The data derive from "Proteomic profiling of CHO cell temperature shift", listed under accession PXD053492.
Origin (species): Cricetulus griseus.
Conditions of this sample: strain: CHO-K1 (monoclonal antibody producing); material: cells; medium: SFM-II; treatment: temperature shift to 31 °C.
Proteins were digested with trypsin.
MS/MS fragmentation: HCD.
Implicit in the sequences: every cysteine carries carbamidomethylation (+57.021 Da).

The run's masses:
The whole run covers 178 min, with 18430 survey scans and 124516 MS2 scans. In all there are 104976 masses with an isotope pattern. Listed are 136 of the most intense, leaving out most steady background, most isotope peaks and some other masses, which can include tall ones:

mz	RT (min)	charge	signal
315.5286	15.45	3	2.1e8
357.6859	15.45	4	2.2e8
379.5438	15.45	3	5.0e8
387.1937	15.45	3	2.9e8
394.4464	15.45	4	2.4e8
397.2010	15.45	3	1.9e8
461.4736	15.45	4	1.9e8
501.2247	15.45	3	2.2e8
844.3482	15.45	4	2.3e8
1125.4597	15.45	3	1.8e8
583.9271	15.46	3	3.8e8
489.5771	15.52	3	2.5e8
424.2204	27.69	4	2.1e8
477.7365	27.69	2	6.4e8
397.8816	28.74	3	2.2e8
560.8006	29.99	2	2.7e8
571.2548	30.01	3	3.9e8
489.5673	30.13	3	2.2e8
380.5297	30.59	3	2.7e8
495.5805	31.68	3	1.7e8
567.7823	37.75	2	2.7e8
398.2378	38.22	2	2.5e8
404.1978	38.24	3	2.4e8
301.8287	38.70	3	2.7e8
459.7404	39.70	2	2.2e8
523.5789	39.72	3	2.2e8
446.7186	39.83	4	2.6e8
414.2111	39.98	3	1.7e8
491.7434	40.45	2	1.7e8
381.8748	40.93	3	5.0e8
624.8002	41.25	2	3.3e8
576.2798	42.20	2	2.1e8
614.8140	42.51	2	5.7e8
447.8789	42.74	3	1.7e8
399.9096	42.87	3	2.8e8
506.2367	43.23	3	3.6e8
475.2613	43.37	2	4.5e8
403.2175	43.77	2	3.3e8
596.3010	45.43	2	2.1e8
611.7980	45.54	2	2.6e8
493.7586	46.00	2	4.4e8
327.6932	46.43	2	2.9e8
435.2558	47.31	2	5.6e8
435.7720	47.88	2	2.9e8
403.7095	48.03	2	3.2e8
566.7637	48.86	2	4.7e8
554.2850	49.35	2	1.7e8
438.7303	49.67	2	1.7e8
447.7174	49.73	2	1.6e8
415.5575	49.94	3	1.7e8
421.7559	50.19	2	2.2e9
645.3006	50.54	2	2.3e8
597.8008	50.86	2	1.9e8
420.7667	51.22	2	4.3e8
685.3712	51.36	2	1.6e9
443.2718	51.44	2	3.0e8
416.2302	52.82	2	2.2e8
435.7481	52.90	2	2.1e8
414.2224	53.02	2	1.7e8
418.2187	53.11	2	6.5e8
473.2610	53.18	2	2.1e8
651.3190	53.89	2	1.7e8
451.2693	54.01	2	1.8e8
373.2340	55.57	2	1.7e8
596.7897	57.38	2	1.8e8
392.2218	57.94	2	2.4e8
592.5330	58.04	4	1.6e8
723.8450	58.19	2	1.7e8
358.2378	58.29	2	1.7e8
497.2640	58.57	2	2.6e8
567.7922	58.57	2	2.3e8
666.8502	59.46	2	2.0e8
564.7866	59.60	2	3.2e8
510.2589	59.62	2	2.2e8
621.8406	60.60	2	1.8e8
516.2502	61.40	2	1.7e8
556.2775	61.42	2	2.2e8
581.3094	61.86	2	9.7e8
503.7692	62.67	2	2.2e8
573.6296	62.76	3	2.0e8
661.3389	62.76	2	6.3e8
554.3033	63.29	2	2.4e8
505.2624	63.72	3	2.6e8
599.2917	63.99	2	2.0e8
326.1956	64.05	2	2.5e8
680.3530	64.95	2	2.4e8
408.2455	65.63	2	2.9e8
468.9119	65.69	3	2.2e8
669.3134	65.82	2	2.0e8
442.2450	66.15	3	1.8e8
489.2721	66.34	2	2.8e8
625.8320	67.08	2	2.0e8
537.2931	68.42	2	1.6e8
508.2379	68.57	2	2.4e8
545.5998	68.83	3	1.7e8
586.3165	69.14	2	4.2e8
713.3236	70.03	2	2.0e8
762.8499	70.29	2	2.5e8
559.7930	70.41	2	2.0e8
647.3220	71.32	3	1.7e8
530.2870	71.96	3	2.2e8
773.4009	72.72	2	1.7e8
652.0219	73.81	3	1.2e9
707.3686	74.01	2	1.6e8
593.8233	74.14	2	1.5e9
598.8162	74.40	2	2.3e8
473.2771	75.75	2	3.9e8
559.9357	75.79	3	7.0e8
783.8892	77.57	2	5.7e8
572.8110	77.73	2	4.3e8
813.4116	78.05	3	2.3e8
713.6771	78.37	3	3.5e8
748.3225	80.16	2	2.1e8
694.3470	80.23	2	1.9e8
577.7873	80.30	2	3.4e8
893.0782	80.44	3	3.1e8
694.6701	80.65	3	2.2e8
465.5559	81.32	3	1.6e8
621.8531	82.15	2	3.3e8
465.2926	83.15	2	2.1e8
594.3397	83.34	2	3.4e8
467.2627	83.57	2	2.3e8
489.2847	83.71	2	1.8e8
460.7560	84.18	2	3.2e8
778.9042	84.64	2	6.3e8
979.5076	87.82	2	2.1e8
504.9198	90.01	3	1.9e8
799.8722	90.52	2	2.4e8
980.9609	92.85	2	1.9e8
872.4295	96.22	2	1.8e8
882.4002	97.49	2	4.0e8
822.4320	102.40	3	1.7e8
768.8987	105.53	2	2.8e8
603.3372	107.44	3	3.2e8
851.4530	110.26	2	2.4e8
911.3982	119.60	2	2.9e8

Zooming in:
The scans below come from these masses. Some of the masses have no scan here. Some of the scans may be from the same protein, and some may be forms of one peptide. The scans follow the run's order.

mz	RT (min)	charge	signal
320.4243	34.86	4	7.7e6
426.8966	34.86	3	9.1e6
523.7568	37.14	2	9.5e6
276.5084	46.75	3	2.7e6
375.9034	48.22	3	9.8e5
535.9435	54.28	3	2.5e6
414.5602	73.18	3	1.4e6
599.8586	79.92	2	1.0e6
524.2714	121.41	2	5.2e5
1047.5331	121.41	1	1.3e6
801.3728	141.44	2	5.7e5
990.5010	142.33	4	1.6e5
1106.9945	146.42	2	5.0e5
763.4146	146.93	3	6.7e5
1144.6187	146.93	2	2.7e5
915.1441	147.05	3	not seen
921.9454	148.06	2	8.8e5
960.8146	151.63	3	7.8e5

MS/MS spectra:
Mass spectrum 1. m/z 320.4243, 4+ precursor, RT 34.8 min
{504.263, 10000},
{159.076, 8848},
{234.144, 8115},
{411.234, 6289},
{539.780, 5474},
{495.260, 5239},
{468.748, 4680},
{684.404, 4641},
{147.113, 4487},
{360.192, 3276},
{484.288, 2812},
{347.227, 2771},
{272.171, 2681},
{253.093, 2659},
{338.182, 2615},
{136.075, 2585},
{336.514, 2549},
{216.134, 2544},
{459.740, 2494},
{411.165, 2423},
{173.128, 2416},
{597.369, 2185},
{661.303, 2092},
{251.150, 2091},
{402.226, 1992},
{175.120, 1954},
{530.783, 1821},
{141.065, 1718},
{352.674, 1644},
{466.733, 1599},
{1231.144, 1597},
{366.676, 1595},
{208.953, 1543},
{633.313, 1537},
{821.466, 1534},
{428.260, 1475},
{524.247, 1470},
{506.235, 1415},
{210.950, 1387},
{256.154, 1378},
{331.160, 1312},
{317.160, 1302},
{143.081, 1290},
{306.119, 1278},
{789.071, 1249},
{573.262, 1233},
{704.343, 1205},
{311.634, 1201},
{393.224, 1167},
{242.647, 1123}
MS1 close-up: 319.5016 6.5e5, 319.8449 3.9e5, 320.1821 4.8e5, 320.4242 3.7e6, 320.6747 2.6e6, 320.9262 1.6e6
What each peak is: 141.065 -> internal-SA-H2O, 143.081 -> internal-AA, 147.113 -> y1, 159.076 -> internal-SA, 173.128 -> a2, 216.134 -> y2-H2O, 234.144 -> y2, 242.647 -> y4++, 251.150 -> internal-LH, 253.093 -> internal-DH, 336.514 -> y9+++, 338.182 -> internal-HSL, 347.227 -> y3, 360.192 -> y10+++, 402.226 -> y7-H2O++, 411.234 -> y7++, 459.740 -> y8-H2O++, 466.733 -> b9++, 468.748 -> y8++, 484.288 -> y4, 495.260 -> y9-H2O++, 504.263 -> y9++, 530.783 -> y10-H2O++, 539.780 -> y10++, 597.369 -> y5, 684.404 -> y6, 821.466 -> y7
Best candidate: LSAADHSLHLSK [confident, 99%]
From: thioredoxin-dependent peroxiredoxin (Prdx4, A0A9J7GJH0)

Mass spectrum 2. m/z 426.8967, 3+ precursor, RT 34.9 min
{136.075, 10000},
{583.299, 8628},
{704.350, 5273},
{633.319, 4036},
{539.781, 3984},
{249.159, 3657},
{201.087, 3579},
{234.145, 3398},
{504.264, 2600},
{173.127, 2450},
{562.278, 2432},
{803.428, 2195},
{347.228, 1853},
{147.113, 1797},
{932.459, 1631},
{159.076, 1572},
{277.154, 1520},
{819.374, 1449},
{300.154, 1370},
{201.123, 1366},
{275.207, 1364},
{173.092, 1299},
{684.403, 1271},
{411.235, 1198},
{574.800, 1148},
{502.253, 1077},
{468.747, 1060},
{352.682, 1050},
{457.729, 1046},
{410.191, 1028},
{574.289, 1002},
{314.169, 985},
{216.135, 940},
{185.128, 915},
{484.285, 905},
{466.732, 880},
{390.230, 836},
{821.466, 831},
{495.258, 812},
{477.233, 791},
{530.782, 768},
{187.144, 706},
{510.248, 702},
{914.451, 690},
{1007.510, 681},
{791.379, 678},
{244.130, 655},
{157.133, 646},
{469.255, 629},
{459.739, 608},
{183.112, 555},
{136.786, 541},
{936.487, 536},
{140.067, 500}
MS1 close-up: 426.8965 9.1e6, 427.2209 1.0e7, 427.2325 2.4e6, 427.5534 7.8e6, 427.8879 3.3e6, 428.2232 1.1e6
Same neutral mass as scan 1, in a different charge state and at about the same time. The peaks in common include that scan's y3, y4, y6, y7, y7++, y8++, y9++ and y10++.
What each peak is: 147.113 -> y1, 159.076 -> internal-SA, 173.127 -> a2, 183.112 -> b2-H2O, 201.123 -> b2, 216.135 -> y2-H2O, 234.145 -> y2, 347.228 -> y3, 411.235 -> y7++, 457.729 -> b9-H2O++, 459.739 -> y8-H2O++, 466.732 -> b9++, 468.747 -> y8++, 484.285 -> y4, 495.258 -> y9-H2O++, 504.264 -> y9++, 530.782 -> y10-H2O++, 539.781 -> y10++, 574.289 -> y11-H2O++, 583.299 -> y11++, 684.403 -> y6, 821.466 -> y7, 914.451 -> b9-H2O, 932.459 -> b9, 936.487 -> y8
Best candidate: LSAADHSLHLSK [confident, 99%]
From: thioredoxin-dependent peroxiredoxin (Prdx4, A0A9J7GJH0)
Further peaks fit a co-eluting peptide: YLAEVAAGDDKK/3 at m/z 427.22, with 275.207 -> y2, 277.154 -> b2, 477.233 -> b4, 562.278 -> y5, 633.319 -> y6, 803.428 -> y8

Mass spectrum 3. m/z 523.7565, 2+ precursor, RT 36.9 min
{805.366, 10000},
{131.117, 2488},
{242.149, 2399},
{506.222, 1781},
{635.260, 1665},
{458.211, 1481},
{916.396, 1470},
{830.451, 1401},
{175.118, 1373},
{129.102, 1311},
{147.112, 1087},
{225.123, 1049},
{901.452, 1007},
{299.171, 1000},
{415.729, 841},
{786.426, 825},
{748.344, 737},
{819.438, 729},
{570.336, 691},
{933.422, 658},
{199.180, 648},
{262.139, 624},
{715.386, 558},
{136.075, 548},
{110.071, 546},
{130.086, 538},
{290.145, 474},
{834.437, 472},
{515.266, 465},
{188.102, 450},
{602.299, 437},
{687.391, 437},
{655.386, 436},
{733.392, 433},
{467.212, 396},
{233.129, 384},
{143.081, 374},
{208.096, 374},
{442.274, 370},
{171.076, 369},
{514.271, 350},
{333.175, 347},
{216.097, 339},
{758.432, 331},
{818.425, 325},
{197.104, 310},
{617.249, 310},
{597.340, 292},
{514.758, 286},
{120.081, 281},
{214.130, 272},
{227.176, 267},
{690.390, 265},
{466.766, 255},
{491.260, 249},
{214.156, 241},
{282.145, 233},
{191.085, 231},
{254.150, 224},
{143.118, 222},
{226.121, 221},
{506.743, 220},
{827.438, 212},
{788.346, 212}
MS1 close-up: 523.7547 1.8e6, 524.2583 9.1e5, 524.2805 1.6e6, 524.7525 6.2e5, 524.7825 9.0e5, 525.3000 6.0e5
What each peak is: 175.118 -> y1, 214.156 -> a2, 225.123 -> b2-NH3, 242.149 -> b2, 282.145 -> b3-NH3, 290.145 -> y2, 299.171 -> b3, 458.211 -> y8-H2O++, 467.212 -> y8++, 506.222 -> y4, 514.758 -> precursor-H2O++, 617.249 -> y5-H2O, 635.260 -> y5, 748.344 -> y6, 788.346 -> y7-NH3, 805.366 -> y7, 916.396 -> y8-NH3, 933.422 -> y8
Best candidate: LQGLESEDR [confident, 99%]
From: thioredoxin-dependent peroxiredoxin (Prdx4, A0A9J7GJH0)

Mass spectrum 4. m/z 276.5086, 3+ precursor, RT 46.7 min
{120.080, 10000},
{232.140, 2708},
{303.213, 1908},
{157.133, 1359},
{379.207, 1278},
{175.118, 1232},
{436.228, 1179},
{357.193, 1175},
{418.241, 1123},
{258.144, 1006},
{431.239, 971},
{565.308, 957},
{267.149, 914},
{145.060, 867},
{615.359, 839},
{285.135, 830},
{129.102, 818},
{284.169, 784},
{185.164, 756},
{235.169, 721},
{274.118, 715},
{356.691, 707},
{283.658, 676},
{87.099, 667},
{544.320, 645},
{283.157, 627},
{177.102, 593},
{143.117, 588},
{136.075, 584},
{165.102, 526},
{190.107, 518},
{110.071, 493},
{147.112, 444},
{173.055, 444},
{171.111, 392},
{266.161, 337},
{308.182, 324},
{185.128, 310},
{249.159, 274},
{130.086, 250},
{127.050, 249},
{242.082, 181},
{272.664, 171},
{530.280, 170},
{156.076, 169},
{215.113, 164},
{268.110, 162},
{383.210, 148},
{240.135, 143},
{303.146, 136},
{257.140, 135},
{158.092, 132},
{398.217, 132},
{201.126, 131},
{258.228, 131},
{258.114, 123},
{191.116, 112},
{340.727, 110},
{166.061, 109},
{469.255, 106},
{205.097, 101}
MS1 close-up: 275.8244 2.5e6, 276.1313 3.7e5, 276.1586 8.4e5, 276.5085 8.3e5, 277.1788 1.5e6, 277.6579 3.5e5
What each peak is: 110.071 -> imm H, 120.080 -> imm F, 129.102 -> y1-H2O, 130.086 -> y1-NH3, 147.112 -> y1, 185.164 -> a2, 266.161 -> y2-H2O, 272.664 -> y4++, 284.169 -> y2, 308.182 -> y5++, 398.217 -> internal-IFH, 431.239 -> y3, 469.255 -> internal-AIFH, 544.320 -> y4, 615.359 -> y5
Best candidate: LVAIFHK [fairly confident, 85%]
From: Protein S100-A4 (H671_1g1493, A0A061IQJ9)

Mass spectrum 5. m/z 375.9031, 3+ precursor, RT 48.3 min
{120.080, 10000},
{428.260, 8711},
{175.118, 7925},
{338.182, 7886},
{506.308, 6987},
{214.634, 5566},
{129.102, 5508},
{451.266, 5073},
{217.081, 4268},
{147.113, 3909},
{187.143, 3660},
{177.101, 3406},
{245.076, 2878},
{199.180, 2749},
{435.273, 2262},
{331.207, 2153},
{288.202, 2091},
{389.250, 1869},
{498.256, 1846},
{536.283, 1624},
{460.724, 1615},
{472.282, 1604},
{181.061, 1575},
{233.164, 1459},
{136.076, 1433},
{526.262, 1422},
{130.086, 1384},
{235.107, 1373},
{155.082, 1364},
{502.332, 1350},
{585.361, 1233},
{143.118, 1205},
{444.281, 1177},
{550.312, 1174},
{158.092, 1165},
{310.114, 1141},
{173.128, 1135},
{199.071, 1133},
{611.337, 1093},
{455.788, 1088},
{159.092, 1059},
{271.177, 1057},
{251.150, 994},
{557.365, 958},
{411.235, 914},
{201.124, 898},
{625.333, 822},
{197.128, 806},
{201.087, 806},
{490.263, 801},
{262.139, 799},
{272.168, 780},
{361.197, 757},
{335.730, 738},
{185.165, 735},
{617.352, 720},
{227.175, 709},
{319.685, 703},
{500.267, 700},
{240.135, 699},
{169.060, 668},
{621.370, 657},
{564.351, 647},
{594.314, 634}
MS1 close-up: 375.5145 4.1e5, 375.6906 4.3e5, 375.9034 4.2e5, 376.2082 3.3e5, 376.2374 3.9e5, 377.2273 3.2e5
What each peak is: 158.092 -> y1-NH3, 175.118 -> y1, 199.180 -> a2, 214.634 -> y4++, 227.175 -> b2, 271.177 -> y5++, 331.207 -> y3, 389.250 -> b7-H2O++, 411.235 -> y4-NH3, 428.260 -> y4, 557.365 -> a5, 585.361 -> b5
Best candidate: IIKETLPGVR [confident, 98%]
From: Methionine synthase (Mtr, G3HWD4)

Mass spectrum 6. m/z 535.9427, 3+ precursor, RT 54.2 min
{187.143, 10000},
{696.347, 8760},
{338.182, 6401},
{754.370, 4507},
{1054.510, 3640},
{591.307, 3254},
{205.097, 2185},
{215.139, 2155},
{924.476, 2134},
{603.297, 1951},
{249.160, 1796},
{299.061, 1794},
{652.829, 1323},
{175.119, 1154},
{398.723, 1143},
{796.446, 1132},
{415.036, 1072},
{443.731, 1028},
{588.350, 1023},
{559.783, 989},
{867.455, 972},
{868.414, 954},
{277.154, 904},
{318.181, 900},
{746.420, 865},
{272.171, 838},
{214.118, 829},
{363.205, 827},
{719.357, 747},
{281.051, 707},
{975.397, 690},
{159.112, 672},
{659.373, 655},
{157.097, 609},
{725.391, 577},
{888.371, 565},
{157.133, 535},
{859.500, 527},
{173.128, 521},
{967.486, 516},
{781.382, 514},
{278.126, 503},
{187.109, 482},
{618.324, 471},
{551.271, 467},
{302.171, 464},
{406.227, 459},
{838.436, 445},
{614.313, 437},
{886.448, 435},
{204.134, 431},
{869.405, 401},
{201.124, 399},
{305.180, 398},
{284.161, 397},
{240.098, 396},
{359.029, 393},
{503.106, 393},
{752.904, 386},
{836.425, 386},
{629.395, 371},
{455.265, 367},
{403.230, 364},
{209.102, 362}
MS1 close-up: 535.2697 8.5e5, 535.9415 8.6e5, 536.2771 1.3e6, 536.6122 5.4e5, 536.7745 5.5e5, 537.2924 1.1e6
What each peak is: 159.112 -> internal-SV-CO, 173.128 -> internal-LS-CO, 175.119 -> y1, 187.109 -> internal-SV, 187.143 -> a2, 201.124 -> internal-LS, 215.139 -> b2, 284.161 -> b3-H2O, 302.171 -> b3, 338.182 -> y2, 551.271 -> y9-NH3++, 559.783 -> y9++, 603.297 -> y10++, 652.829 -> y11++, 696.347 -> y12++
Best candidate: TLSVSPSVERPDYR [confident, 99%]
From: Methionine synthase (Mtr, G3HWD4)

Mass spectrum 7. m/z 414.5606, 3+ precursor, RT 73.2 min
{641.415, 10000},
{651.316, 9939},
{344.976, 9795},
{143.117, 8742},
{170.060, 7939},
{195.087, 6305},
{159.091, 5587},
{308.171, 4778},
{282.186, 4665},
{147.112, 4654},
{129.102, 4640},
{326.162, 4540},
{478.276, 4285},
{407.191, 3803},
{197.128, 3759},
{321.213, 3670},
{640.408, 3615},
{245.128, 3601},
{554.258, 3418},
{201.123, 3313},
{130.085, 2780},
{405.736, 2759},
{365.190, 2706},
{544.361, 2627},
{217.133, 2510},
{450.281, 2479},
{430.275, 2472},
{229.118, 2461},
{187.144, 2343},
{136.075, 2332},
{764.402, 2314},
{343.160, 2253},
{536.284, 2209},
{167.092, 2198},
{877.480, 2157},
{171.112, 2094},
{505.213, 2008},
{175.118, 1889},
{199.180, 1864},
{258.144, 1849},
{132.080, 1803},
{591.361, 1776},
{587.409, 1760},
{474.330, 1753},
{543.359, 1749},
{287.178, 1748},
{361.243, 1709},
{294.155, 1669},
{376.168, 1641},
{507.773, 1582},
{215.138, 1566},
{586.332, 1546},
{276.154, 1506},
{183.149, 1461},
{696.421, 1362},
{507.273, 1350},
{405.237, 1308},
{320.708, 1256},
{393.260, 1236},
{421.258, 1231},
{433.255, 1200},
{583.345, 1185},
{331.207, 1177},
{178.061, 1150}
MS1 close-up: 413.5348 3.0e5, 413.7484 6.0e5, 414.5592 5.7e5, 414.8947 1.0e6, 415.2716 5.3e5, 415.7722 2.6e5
What each peak is: 129.102 -> y1-H2O, 130.085 -> y1-NH3, 143.117 -> a2, 147.112 -> y1, 171.112 -> b2, 258.144 -> y2-H2O, 276.154 -> y2, 287.178 -> b6-H2O++, 294.155 -> internal-VGH, 308.171 -> internal-GHL, 326.162 -> y5++, 365.190 -> b4, 376.168 -> internal-PFM, 407.191 -> y3, 450.281 -> a5, 478.276 -> b5, 505.213 -> internal-PFME, 507.773 -> y8++, 536.284 -> y9++, 554.258 -> y4, 591.361 -> b6, 651.316 -> y5, 764.402 -> y6, 877.480 -> y7
Best candidate: AVGHLIPFMEK [confident, 99%]
From: Methionine synthase (Mtr, G3HWD4)
Further peaks fit a co-eluting peptide: WPIVGVR/2 at m/z 413.75, with 175.118 -> y1, 331.207 -> y3, 430.275 -> y4, 543.359 -> y5, 640.408 -> y6

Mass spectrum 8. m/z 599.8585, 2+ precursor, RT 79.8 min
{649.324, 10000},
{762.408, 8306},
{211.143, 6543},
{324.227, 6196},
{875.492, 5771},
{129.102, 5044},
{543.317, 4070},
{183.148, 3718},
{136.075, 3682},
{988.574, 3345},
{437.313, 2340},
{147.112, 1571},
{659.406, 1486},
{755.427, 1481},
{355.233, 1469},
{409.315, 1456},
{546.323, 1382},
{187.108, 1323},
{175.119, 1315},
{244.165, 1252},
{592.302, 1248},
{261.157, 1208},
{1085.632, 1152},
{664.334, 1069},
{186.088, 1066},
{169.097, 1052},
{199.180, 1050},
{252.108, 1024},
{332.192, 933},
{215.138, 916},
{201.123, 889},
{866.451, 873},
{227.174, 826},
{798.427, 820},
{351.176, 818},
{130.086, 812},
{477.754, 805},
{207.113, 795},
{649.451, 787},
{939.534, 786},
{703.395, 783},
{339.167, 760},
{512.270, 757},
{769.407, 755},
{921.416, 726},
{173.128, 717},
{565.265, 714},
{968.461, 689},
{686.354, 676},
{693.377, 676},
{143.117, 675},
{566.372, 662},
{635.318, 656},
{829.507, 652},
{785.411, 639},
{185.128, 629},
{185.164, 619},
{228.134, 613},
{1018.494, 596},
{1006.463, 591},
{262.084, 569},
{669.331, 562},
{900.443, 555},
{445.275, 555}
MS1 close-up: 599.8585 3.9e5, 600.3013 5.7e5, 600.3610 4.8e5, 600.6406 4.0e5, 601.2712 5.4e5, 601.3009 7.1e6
What each peak is: 175.119 -> y1, 183.148 -> a2, 186.088 -> internal-GGA, 199.180 -> internal-LL-CO, 211.143 -> b2, 227.174 -> internal-LL, 228.134 -> internal-IGG, 324.227 -> b3, 409.315 -> a4, 437.313 -> b4, 543.317 -> y11++, 592.302 -> y6, 649.324 -> y7, 762.408 -> y8, 875.492 -> y9, 988.574 -> y10, 1085.632 -> y11
Best candidate: IPLLIGGATTSR [confident, 99%]
From: Methionine synthase (Mtr, G3HWD4)
Further peaks fit a co-eluting peptide: NHVVDVSESGLITIAGGK/3 at m/z 599.32, with 147.112 -> y1, 252.108 -> b2, 261.157 -> y3, 332.192 -> y4, 351.176 -> b3, 445.275 -> y5, 546.323 -> y6, 659.406 -> y7, 829.507 -> y9

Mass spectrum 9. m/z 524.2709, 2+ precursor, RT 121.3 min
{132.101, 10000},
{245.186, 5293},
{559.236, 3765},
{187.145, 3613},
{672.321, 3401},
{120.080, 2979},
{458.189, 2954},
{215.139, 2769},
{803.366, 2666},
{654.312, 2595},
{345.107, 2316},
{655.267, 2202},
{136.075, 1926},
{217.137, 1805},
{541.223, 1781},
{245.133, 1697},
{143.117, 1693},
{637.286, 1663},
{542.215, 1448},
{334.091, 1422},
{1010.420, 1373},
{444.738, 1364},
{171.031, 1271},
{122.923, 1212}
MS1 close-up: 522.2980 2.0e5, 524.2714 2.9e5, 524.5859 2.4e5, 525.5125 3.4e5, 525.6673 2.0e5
What each peak is: 132.101 -> y1, 187.145 -> a2, 215.139 -> b2, 217.137 -> internal-IM-CO, 245.133 -> internal-IM, 245.186 -> y2, 345.107 -> internal-DND, 458.189 -> internal-LDND, 541.223 -> b5-H2O, 559.236 -> b5, 654.312 -> b6-H2O, 672.321 -> b6, 803.366 -> b7
Best candidate: TLDNDIMLI [confident, 99%]
From: Trypsin (P00761, Sus scrofa), a common contaminant

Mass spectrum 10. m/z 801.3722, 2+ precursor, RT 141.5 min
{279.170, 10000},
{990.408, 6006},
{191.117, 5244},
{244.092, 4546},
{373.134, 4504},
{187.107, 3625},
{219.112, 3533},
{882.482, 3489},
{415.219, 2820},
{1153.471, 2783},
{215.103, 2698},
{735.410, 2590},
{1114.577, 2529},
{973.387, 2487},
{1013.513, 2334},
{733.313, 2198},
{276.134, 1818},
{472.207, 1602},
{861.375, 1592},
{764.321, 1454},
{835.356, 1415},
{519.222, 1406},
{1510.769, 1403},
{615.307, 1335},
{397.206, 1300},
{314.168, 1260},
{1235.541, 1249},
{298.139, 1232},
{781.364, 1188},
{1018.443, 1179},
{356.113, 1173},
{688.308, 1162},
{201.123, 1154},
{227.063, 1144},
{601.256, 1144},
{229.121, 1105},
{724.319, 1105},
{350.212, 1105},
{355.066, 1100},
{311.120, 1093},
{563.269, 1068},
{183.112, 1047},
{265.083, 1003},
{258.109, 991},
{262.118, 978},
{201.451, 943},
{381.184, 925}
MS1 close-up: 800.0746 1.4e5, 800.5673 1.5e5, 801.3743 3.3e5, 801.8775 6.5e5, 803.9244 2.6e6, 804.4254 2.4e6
What each peak is: 191.117 -> internal-AF-CO, 219.112 -> internal-AF, 227.063 -> b2-NH3, 244.092 -> b2, 258.109 -> internal-QE, 262.118 -> internal-NF, 276.134 -> internal-FQ, 279.170 -> y2, 350.212 -> y3, 356.113 -> b3-NH3, 373.134 -> b3, 472.207 -> b4, 519.222 -> internal-NFQE, 733.313 -> b6, 861.375 -> b7, 973.387 -> b8-NH3, 990.408 -> b8, 1153.471 -> b9, 1235.541 -> b10-NH3
Best candidate: DQEVNFQEYVAFL [confident, 99%]
From: Protein S100-A4 (H671_1g1493, A0A061IQJ9)

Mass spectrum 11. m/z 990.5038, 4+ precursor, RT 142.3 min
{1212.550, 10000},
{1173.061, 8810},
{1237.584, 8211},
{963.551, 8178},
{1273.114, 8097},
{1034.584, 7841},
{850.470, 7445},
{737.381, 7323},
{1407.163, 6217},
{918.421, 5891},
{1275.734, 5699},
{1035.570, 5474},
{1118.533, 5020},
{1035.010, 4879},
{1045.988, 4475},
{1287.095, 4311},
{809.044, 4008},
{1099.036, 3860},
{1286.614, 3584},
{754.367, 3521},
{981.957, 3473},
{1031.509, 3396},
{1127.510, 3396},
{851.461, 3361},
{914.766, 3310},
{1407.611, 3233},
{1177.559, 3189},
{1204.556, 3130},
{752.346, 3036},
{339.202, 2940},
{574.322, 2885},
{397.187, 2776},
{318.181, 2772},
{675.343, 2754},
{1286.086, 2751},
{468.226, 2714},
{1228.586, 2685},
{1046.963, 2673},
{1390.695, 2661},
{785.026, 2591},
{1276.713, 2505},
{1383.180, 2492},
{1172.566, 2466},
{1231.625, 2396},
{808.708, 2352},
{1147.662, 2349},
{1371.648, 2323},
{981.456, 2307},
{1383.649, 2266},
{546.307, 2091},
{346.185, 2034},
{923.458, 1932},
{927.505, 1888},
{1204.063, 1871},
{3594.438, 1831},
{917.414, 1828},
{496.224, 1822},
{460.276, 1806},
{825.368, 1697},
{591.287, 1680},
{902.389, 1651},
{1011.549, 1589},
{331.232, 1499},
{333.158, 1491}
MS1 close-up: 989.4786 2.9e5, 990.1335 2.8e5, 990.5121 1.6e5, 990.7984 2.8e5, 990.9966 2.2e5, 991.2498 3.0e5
What each peak is: 318.181 -> internal-VAF, 331.232 -> y3, 460.276 -> y4, 574.322 -> y5, 737.381 -> y6, 785.026 -> b19+++, 808.708 -> b20+++, 809.044 -> b20+++ iso1, 850.470 -> y7, 917.414 -> b15++, 963.551 -> y8, 981.456 -> b16++, 981.957 -> b16++ iso1, 1034.584 -> y9, 1045.988 -> b17++, 1127.510 -> b18++, 1147.662 -> y10, 1204.063 -> b20-NH3++, 1204.556 -> b20-NH3++ iso1, 1212.550 -> b20++, 1275.734 -> y12, 1286.086 -> b21++
Best candidate: LMDDLDRNKDQEVNFQEYVAFLGALALIYNEALK [fairly confident, 90%]
From: Protein S100-A4 (H671_1g1493, A0A061IQJ9)

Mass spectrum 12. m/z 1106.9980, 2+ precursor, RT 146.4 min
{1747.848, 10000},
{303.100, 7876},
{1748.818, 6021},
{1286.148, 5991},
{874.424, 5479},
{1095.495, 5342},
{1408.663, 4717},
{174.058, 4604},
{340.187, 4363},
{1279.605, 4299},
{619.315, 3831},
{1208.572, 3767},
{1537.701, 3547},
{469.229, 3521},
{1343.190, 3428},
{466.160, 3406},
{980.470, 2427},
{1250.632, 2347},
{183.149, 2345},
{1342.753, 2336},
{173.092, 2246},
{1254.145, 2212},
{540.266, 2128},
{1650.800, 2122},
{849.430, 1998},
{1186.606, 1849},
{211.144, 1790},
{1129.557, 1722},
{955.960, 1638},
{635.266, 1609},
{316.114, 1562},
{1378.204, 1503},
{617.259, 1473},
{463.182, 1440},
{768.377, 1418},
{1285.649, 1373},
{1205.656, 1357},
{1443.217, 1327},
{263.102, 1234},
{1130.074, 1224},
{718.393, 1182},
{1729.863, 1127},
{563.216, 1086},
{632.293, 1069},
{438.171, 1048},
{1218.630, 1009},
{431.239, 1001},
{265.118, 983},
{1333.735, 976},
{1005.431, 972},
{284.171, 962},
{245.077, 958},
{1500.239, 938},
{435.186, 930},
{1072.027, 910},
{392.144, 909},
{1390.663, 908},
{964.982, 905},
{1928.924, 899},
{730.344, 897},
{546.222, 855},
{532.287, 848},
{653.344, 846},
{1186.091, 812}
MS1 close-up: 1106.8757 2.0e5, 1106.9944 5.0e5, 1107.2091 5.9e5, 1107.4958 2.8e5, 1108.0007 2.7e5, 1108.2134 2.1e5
What each peak is: 174.058 -> b1, 183.149 -> internal-PL-CO, 211.144 -> internal-PL, 284.171 -> y2, 303.100 -> b2, 340.187 -> internal-PLE, 431.239 -> y3, 438.171 -> a3, 466.160 -> b3, 469.229 -> internal-PLEE, 532.287 -> y4, 540.266 -> internal-PLEEA, 563.216 -> b4, 619.315 -> y5, 718.393 -> y6, 849.430 -> y7, 874.424 -> y15++, 955.960 -> y16++, 980.470 -> y8, 1005.431 -> b8, 1095.495 -> y9, 1208.572 -> y10, 1279.605 -> y11, 1390.663 -> y12-H2O, 1408.663 -> y12, 1537.701 -> y13, 1650.800 -> y14, 1747.848 -> y15
Best candidate: (ac)-MEYPLEEALDMMVSTFHK [confident, 99%]
From: Protein S100-A4 (H671_1g1493, A0A061IQJ9)

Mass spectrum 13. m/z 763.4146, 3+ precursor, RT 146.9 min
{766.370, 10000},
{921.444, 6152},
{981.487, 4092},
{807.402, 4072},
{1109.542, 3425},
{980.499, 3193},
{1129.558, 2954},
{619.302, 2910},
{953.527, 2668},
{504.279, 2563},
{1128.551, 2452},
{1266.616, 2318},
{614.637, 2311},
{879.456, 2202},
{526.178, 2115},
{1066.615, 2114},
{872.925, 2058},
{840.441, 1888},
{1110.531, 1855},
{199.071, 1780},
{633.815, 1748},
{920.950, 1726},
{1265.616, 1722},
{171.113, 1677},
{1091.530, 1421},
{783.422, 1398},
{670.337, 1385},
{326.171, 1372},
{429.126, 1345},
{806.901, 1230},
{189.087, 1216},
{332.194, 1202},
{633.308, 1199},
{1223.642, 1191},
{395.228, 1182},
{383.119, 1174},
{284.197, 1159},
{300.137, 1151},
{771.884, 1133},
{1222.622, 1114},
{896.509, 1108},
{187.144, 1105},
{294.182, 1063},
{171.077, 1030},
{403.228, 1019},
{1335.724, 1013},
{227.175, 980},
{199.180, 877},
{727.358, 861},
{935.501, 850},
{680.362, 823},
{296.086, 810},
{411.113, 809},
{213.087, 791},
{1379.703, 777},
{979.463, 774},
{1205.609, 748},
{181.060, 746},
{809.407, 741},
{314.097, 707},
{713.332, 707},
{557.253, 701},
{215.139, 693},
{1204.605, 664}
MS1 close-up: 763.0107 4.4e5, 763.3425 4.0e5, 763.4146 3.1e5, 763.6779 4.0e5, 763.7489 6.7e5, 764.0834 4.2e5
What each peak is: 171.113 -> b2, 284.197 -> b3, 332.194 -> y3, 403.228 -> y4, 504.279 -> y5, 619.302 -> y6, 727.358 -> b8, 766.370 -> y7, 840.441 -> b9, 879.456 -> y8, 953.527 -> b10, 980.499 -> y9, 1066.615 -> b11, 1091.530 -> y10-H2O, 1109.542 -> y10, 1204.605 -> y11-H2O, 1205.609 -> y11-NH3, 1222.622 -> y11, 1335.724 -> y12
Best candidate: GLLDGGVDILLIETIFDTANAK [confident, 99%]
From: Methionine synthase (Mtr, G3HWD4)
Further peaks fit a co-eluting peptide: ESDDPMAYIHFTAEGEVTFK/3 at m/z 763.01, with 294.182 -> y2, 395.228 -> y3, 680.362 -> y6, 981.487 -> y9, 1128.551 -> y10, 1265.616 -> y11

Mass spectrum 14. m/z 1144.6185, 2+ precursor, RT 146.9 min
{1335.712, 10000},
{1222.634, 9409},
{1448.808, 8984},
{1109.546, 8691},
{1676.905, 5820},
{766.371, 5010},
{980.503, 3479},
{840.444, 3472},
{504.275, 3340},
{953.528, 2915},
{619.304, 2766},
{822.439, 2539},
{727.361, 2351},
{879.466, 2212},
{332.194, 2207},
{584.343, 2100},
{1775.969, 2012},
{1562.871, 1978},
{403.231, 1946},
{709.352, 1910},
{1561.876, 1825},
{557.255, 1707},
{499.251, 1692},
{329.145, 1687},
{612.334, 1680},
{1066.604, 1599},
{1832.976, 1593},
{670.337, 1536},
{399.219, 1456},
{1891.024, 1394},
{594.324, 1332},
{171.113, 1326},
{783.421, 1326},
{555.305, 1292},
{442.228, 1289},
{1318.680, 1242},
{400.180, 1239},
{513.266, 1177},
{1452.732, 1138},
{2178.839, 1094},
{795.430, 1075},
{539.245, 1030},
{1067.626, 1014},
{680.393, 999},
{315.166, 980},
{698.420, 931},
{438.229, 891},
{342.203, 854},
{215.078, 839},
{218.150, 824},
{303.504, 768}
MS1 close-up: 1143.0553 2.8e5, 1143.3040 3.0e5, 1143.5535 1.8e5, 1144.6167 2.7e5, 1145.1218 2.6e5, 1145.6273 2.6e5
Same neutral mass as scan 13, in a different charge state and at about the same time. Recurring here: that scan's y4, y5, y6, y7, y9, y10, y11 and y12.
What each peak is: 171.113 -> b2, 218.150 -> y2, 315.166 -> y3-NH3, 329.145 -> internal-DGGV, 332.194 -> y3, 342.203 -> internal-LLD, 399.219 -> b4, 403.231 -> y4, 438.229 -> b5-H2O, 504.275 -> y5, 513.266 -> b6, 584.343 -> a7, 594.324 -> b7-H2O, 612.334 -> b7, 619.304 -> y6, 709.352 -> b8-H2O, 727.361 -> b8, 766.371 -> y7, 822.439 -> b9-H2O, 840.444 -> b9, 953.528 -> b10, 980.503 -> y9, 1066.604 -> b11, 1109.546 -> y10, 1222.634 -> y11, 1318.680 -> y12-NH3, 1335.712 -> y12, 1448.808 -> y13, 1561.876 -> y14, 1562.871 -> y14 iso1, 1676.905 -> y15, 1775.969 -> y16
Best candidate: GLLDGGVDILLIETIFDTANAK [confident, 99%]
From: Methionine synthase (Mtr, G3HWD4)

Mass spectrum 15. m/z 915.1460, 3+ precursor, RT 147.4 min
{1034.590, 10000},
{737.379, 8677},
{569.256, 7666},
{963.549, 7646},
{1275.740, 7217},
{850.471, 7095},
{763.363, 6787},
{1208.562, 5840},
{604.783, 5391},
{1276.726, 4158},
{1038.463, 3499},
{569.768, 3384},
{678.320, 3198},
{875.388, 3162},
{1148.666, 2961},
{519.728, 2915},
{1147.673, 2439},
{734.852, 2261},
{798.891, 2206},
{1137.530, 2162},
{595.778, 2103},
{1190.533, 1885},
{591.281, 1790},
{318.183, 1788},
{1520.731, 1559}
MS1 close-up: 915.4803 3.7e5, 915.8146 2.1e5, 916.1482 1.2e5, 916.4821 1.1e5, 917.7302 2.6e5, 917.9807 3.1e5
Compared with scan 11, this peptide measures about 1215.57 Da lighter. The peaks in common include scan 11's y6, y7, y8, y9, y10 and y12.
What each peak is: 318.183 -> internal-VAF, 737.379 -> y6, 850.471 -> y7, 875.388 -> b7, 963.549 -> y8, 1034.590 -> y9, 1038.463 -> b8, 1137.530 -> b9, 1147.673 -> y10, 1190.533 -> b10-H2O, 1208.562 -> b10, 1275.740 -> y12
Best candidate: QEVNFQEYVAFLGALALIYNEALK [fairly confident, 90%]
From: Protein S100-A4 (H671_1g1493, A0A061IQJ9)

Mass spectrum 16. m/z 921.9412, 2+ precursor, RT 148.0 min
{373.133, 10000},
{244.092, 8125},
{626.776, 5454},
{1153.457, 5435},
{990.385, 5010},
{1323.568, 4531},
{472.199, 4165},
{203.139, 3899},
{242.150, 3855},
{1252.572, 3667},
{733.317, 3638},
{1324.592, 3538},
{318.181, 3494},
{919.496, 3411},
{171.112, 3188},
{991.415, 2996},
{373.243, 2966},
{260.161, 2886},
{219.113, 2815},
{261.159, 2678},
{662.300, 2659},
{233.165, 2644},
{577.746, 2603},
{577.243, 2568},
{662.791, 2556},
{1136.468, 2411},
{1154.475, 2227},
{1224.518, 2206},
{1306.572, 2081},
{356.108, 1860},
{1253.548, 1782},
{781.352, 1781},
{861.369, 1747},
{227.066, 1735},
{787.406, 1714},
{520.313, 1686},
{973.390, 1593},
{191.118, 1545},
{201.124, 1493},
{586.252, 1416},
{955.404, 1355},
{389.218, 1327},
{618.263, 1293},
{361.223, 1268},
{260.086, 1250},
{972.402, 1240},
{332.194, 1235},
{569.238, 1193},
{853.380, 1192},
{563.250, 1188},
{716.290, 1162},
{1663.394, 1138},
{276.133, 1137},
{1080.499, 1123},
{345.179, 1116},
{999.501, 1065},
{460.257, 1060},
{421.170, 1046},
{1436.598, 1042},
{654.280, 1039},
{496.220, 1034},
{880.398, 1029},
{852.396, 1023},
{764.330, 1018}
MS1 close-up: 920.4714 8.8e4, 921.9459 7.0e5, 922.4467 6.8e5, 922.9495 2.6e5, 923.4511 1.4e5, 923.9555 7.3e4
Compared with scan 10, this peptide measures about 241.14 Da heavier. Shared peaks include that scan's b2, b3, b4, b6, b7 and b9. Shifted by that mass: scan 10's y2 to 520.313 (y5 here).
What each peak is: 171.112 -> internal-VA, 191.118 -> internal-AF-CO, 203.139 -> y2, 219.113 -> internal-AF, 227.066 -> b2-NH3, 233.165 -> internal-FL-CO, 242.150 -> y3-H2O, 244.092 -> b2, 260.161 -> y3, 261.159 -> internal-FL, 276.133 -> internal-FQ, 318.181 -> internal-VAF, 332.194 -> internal-AFL, 356.108 -> b3-NH3, 373.133 -> b3, 373.243 -> y4, 389.218 -> internal-AFLG, 421.170 -> internal-QEY, 472.199 -> b4, 520.313 -> y5, 586.252 -> b5, 716.290 -> b6-NH3, 733.317 -> b6, 861.369 -> b7, 972.402 -> b8-H2O, 973.390 -> b8-NH3, 1136.468 -> b9-NH3, 1153.457 -> b9, 1252.572 -> b10, 1306.572 -> b11-NH3, 1323.568 -> b11
Best candidate: DQEVNFQEYVAFLGAL [confident, 99%]
From: Protein S100-A4 (H671_1g1493, A0A061IQJ9)

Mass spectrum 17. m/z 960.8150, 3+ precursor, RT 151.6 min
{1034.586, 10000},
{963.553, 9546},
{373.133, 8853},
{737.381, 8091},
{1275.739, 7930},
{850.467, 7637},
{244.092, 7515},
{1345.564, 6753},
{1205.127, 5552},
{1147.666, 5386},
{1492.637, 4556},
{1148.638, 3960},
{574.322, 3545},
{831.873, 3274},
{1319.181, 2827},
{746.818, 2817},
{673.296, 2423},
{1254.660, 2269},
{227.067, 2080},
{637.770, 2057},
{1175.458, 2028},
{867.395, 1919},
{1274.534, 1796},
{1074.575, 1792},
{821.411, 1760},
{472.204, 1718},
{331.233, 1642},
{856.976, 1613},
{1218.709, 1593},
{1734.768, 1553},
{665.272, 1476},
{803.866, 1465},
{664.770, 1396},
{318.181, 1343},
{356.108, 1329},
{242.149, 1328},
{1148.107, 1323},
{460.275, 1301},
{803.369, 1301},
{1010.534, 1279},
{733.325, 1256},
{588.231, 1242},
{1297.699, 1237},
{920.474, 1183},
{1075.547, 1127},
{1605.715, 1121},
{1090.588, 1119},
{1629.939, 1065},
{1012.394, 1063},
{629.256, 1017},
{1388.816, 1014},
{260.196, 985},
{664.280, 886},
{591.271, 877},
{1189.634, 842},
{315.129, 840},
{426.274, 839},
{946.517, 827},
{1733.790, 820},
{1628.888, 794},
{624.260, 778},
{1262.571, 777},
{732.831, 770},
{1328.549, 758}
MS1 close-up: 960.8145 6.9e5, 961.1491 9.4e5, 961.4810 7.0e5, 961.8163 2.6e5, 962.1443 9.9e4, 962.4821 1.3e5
Against scan 15, this peptide measures about 137.01 Da heavier. Shared peaks include scan 15's y6, y7, y8, y9, y10 and y12. Moved by the same mass: that scan's b7 to 1012.394 (b8 here), b8 to 1175.458 (b9 here), b9 to 1274.534 (b10 here), b10 to 1345.564 (b11 here).
What each peak is: 227.067 -> b2-NH3, 242.149 -> internal-LGA, 244.092 -> b2, 260.196 -> y2, 315.129 -> internal-NEA, 318.181 -> internal-VAF, 331.233 -> y3, 356.108 -> b3-NH3, 373.133 -> b3, 460.275 -> y4, 472.204 -> b4, 574.322 -> y5, 733.325 -> b6, 737.381 -> y6, 850.467 -> y7, 946.517 -> y8-NH3, 963.553 -> y8, 1010.534 -> y18++, 1012.394 -> b8, 1034.586 -> y9, 1074.575 -> y19++, 1147.666 -> y10, 1148.107 -> y20++, 1175.458 -> b9, 1205.127 -> y21++, 1218.709 -> y11, 1254.660 -> y22++, 1274.534 -> b10, 1275.739 -> y12, 1319.181 -> y23++, 1328.549 -> b11-NH3, 1345.564 -> b11, 1388.816 -> y13, 1492.637 -> b12, 1605.715 -> b13, 1733.790 -> b15
Best candidate: DQEVNFQEYVAFLGALALIYNEALK + a sodium ion in place of a proton (+21.982 Da) (site open) [fairly confident, 90%]
From: Protein S100-A4 (H671_1g1493, A0A061IQJ9)

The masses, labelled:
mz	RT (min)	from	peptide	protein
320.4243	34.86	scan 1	LSAADHSLHLSK	Prdx4
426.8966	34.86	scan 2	LSAADHSLHLSK	Prdx4
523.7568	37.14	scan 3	LQGLESEDR	Prdx4
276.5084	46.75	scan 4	LVAIFHK	Protein S100-A4 (A0A061IQJ9)
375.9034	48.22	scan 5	IIKETLPGVR	Mtr
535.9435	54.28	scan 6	TLSVSPSVERPDYR	Mtr
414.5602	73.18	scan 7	AVGHLIPFMEK	Mtr
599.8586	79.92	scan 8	IPLLIGGATTSR	Mtr
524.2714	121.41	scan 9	TLDNDIMLI	Trypsin (P00761) of Sus scrofa, a contaminant
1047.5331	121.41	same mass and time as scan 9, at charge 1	TLDNDIMLI	Trypsin (P00761) of Sus scrofa, a contaminant
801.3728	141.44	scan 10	DQEVNFQEYVAFL	Protein S100-A4 (A0A061IQJ9)
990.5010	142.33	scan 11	LMDDLDRNKDQEVNFQEYVAFLGALALIYNEALK	Protein S100-A4 (A0A061IQJ9)
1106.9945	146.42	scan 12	(ac)-MEYPLEEALDMMVSTFHK	Protein S100-A4 (A0A061IQJ9)
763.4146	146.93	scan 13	GLLDGGVDILLIETIFDTANAK	Mtr
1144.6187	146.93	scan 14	GLLDGGVDILLIETIFDTANAK	Mtr
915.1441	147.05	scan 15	QEVNFQEYVAFLGALALIYNEALK	Protein S100-A4 (A0A061IQJ9)
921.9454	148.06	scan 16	DQEVNFQEYVAFLGAL	Protein S100-A4 (A0A061IQJ9)
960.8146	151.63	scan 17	DQEVNFQEYVAFLGALALIYNEALK and a sodium ion in place of a proton (+21.982 Da), position not fixed by the fragments	Protein S100-A4 (A0A061IQJ9)

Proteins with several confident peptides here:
- Scans 1, 2 and 3: 2 peptides of thioredoxin-dependent peroxiredoxin (Prdx4, A0A9J7GJH0). These scans cover residues 38-46 and 70-81 of its 299 residues.
- Scans 4, 10, 11, 12, 15, 16 and 17: 7 peptides of Protein S100-A4 (H671_1g1493, A0A061IQJ9). These scans cover residues 1-18, 171-177 and 215-248 of its 248 residues.
- Scans 5, 6, 7, 8, 13 and 14: 5 peptides of Methionine synthase (Mtr, G3HWD4). These scans cover residues 139-152, 169-190, 551-560, 731-741 and 842-853 of its 1253 residues.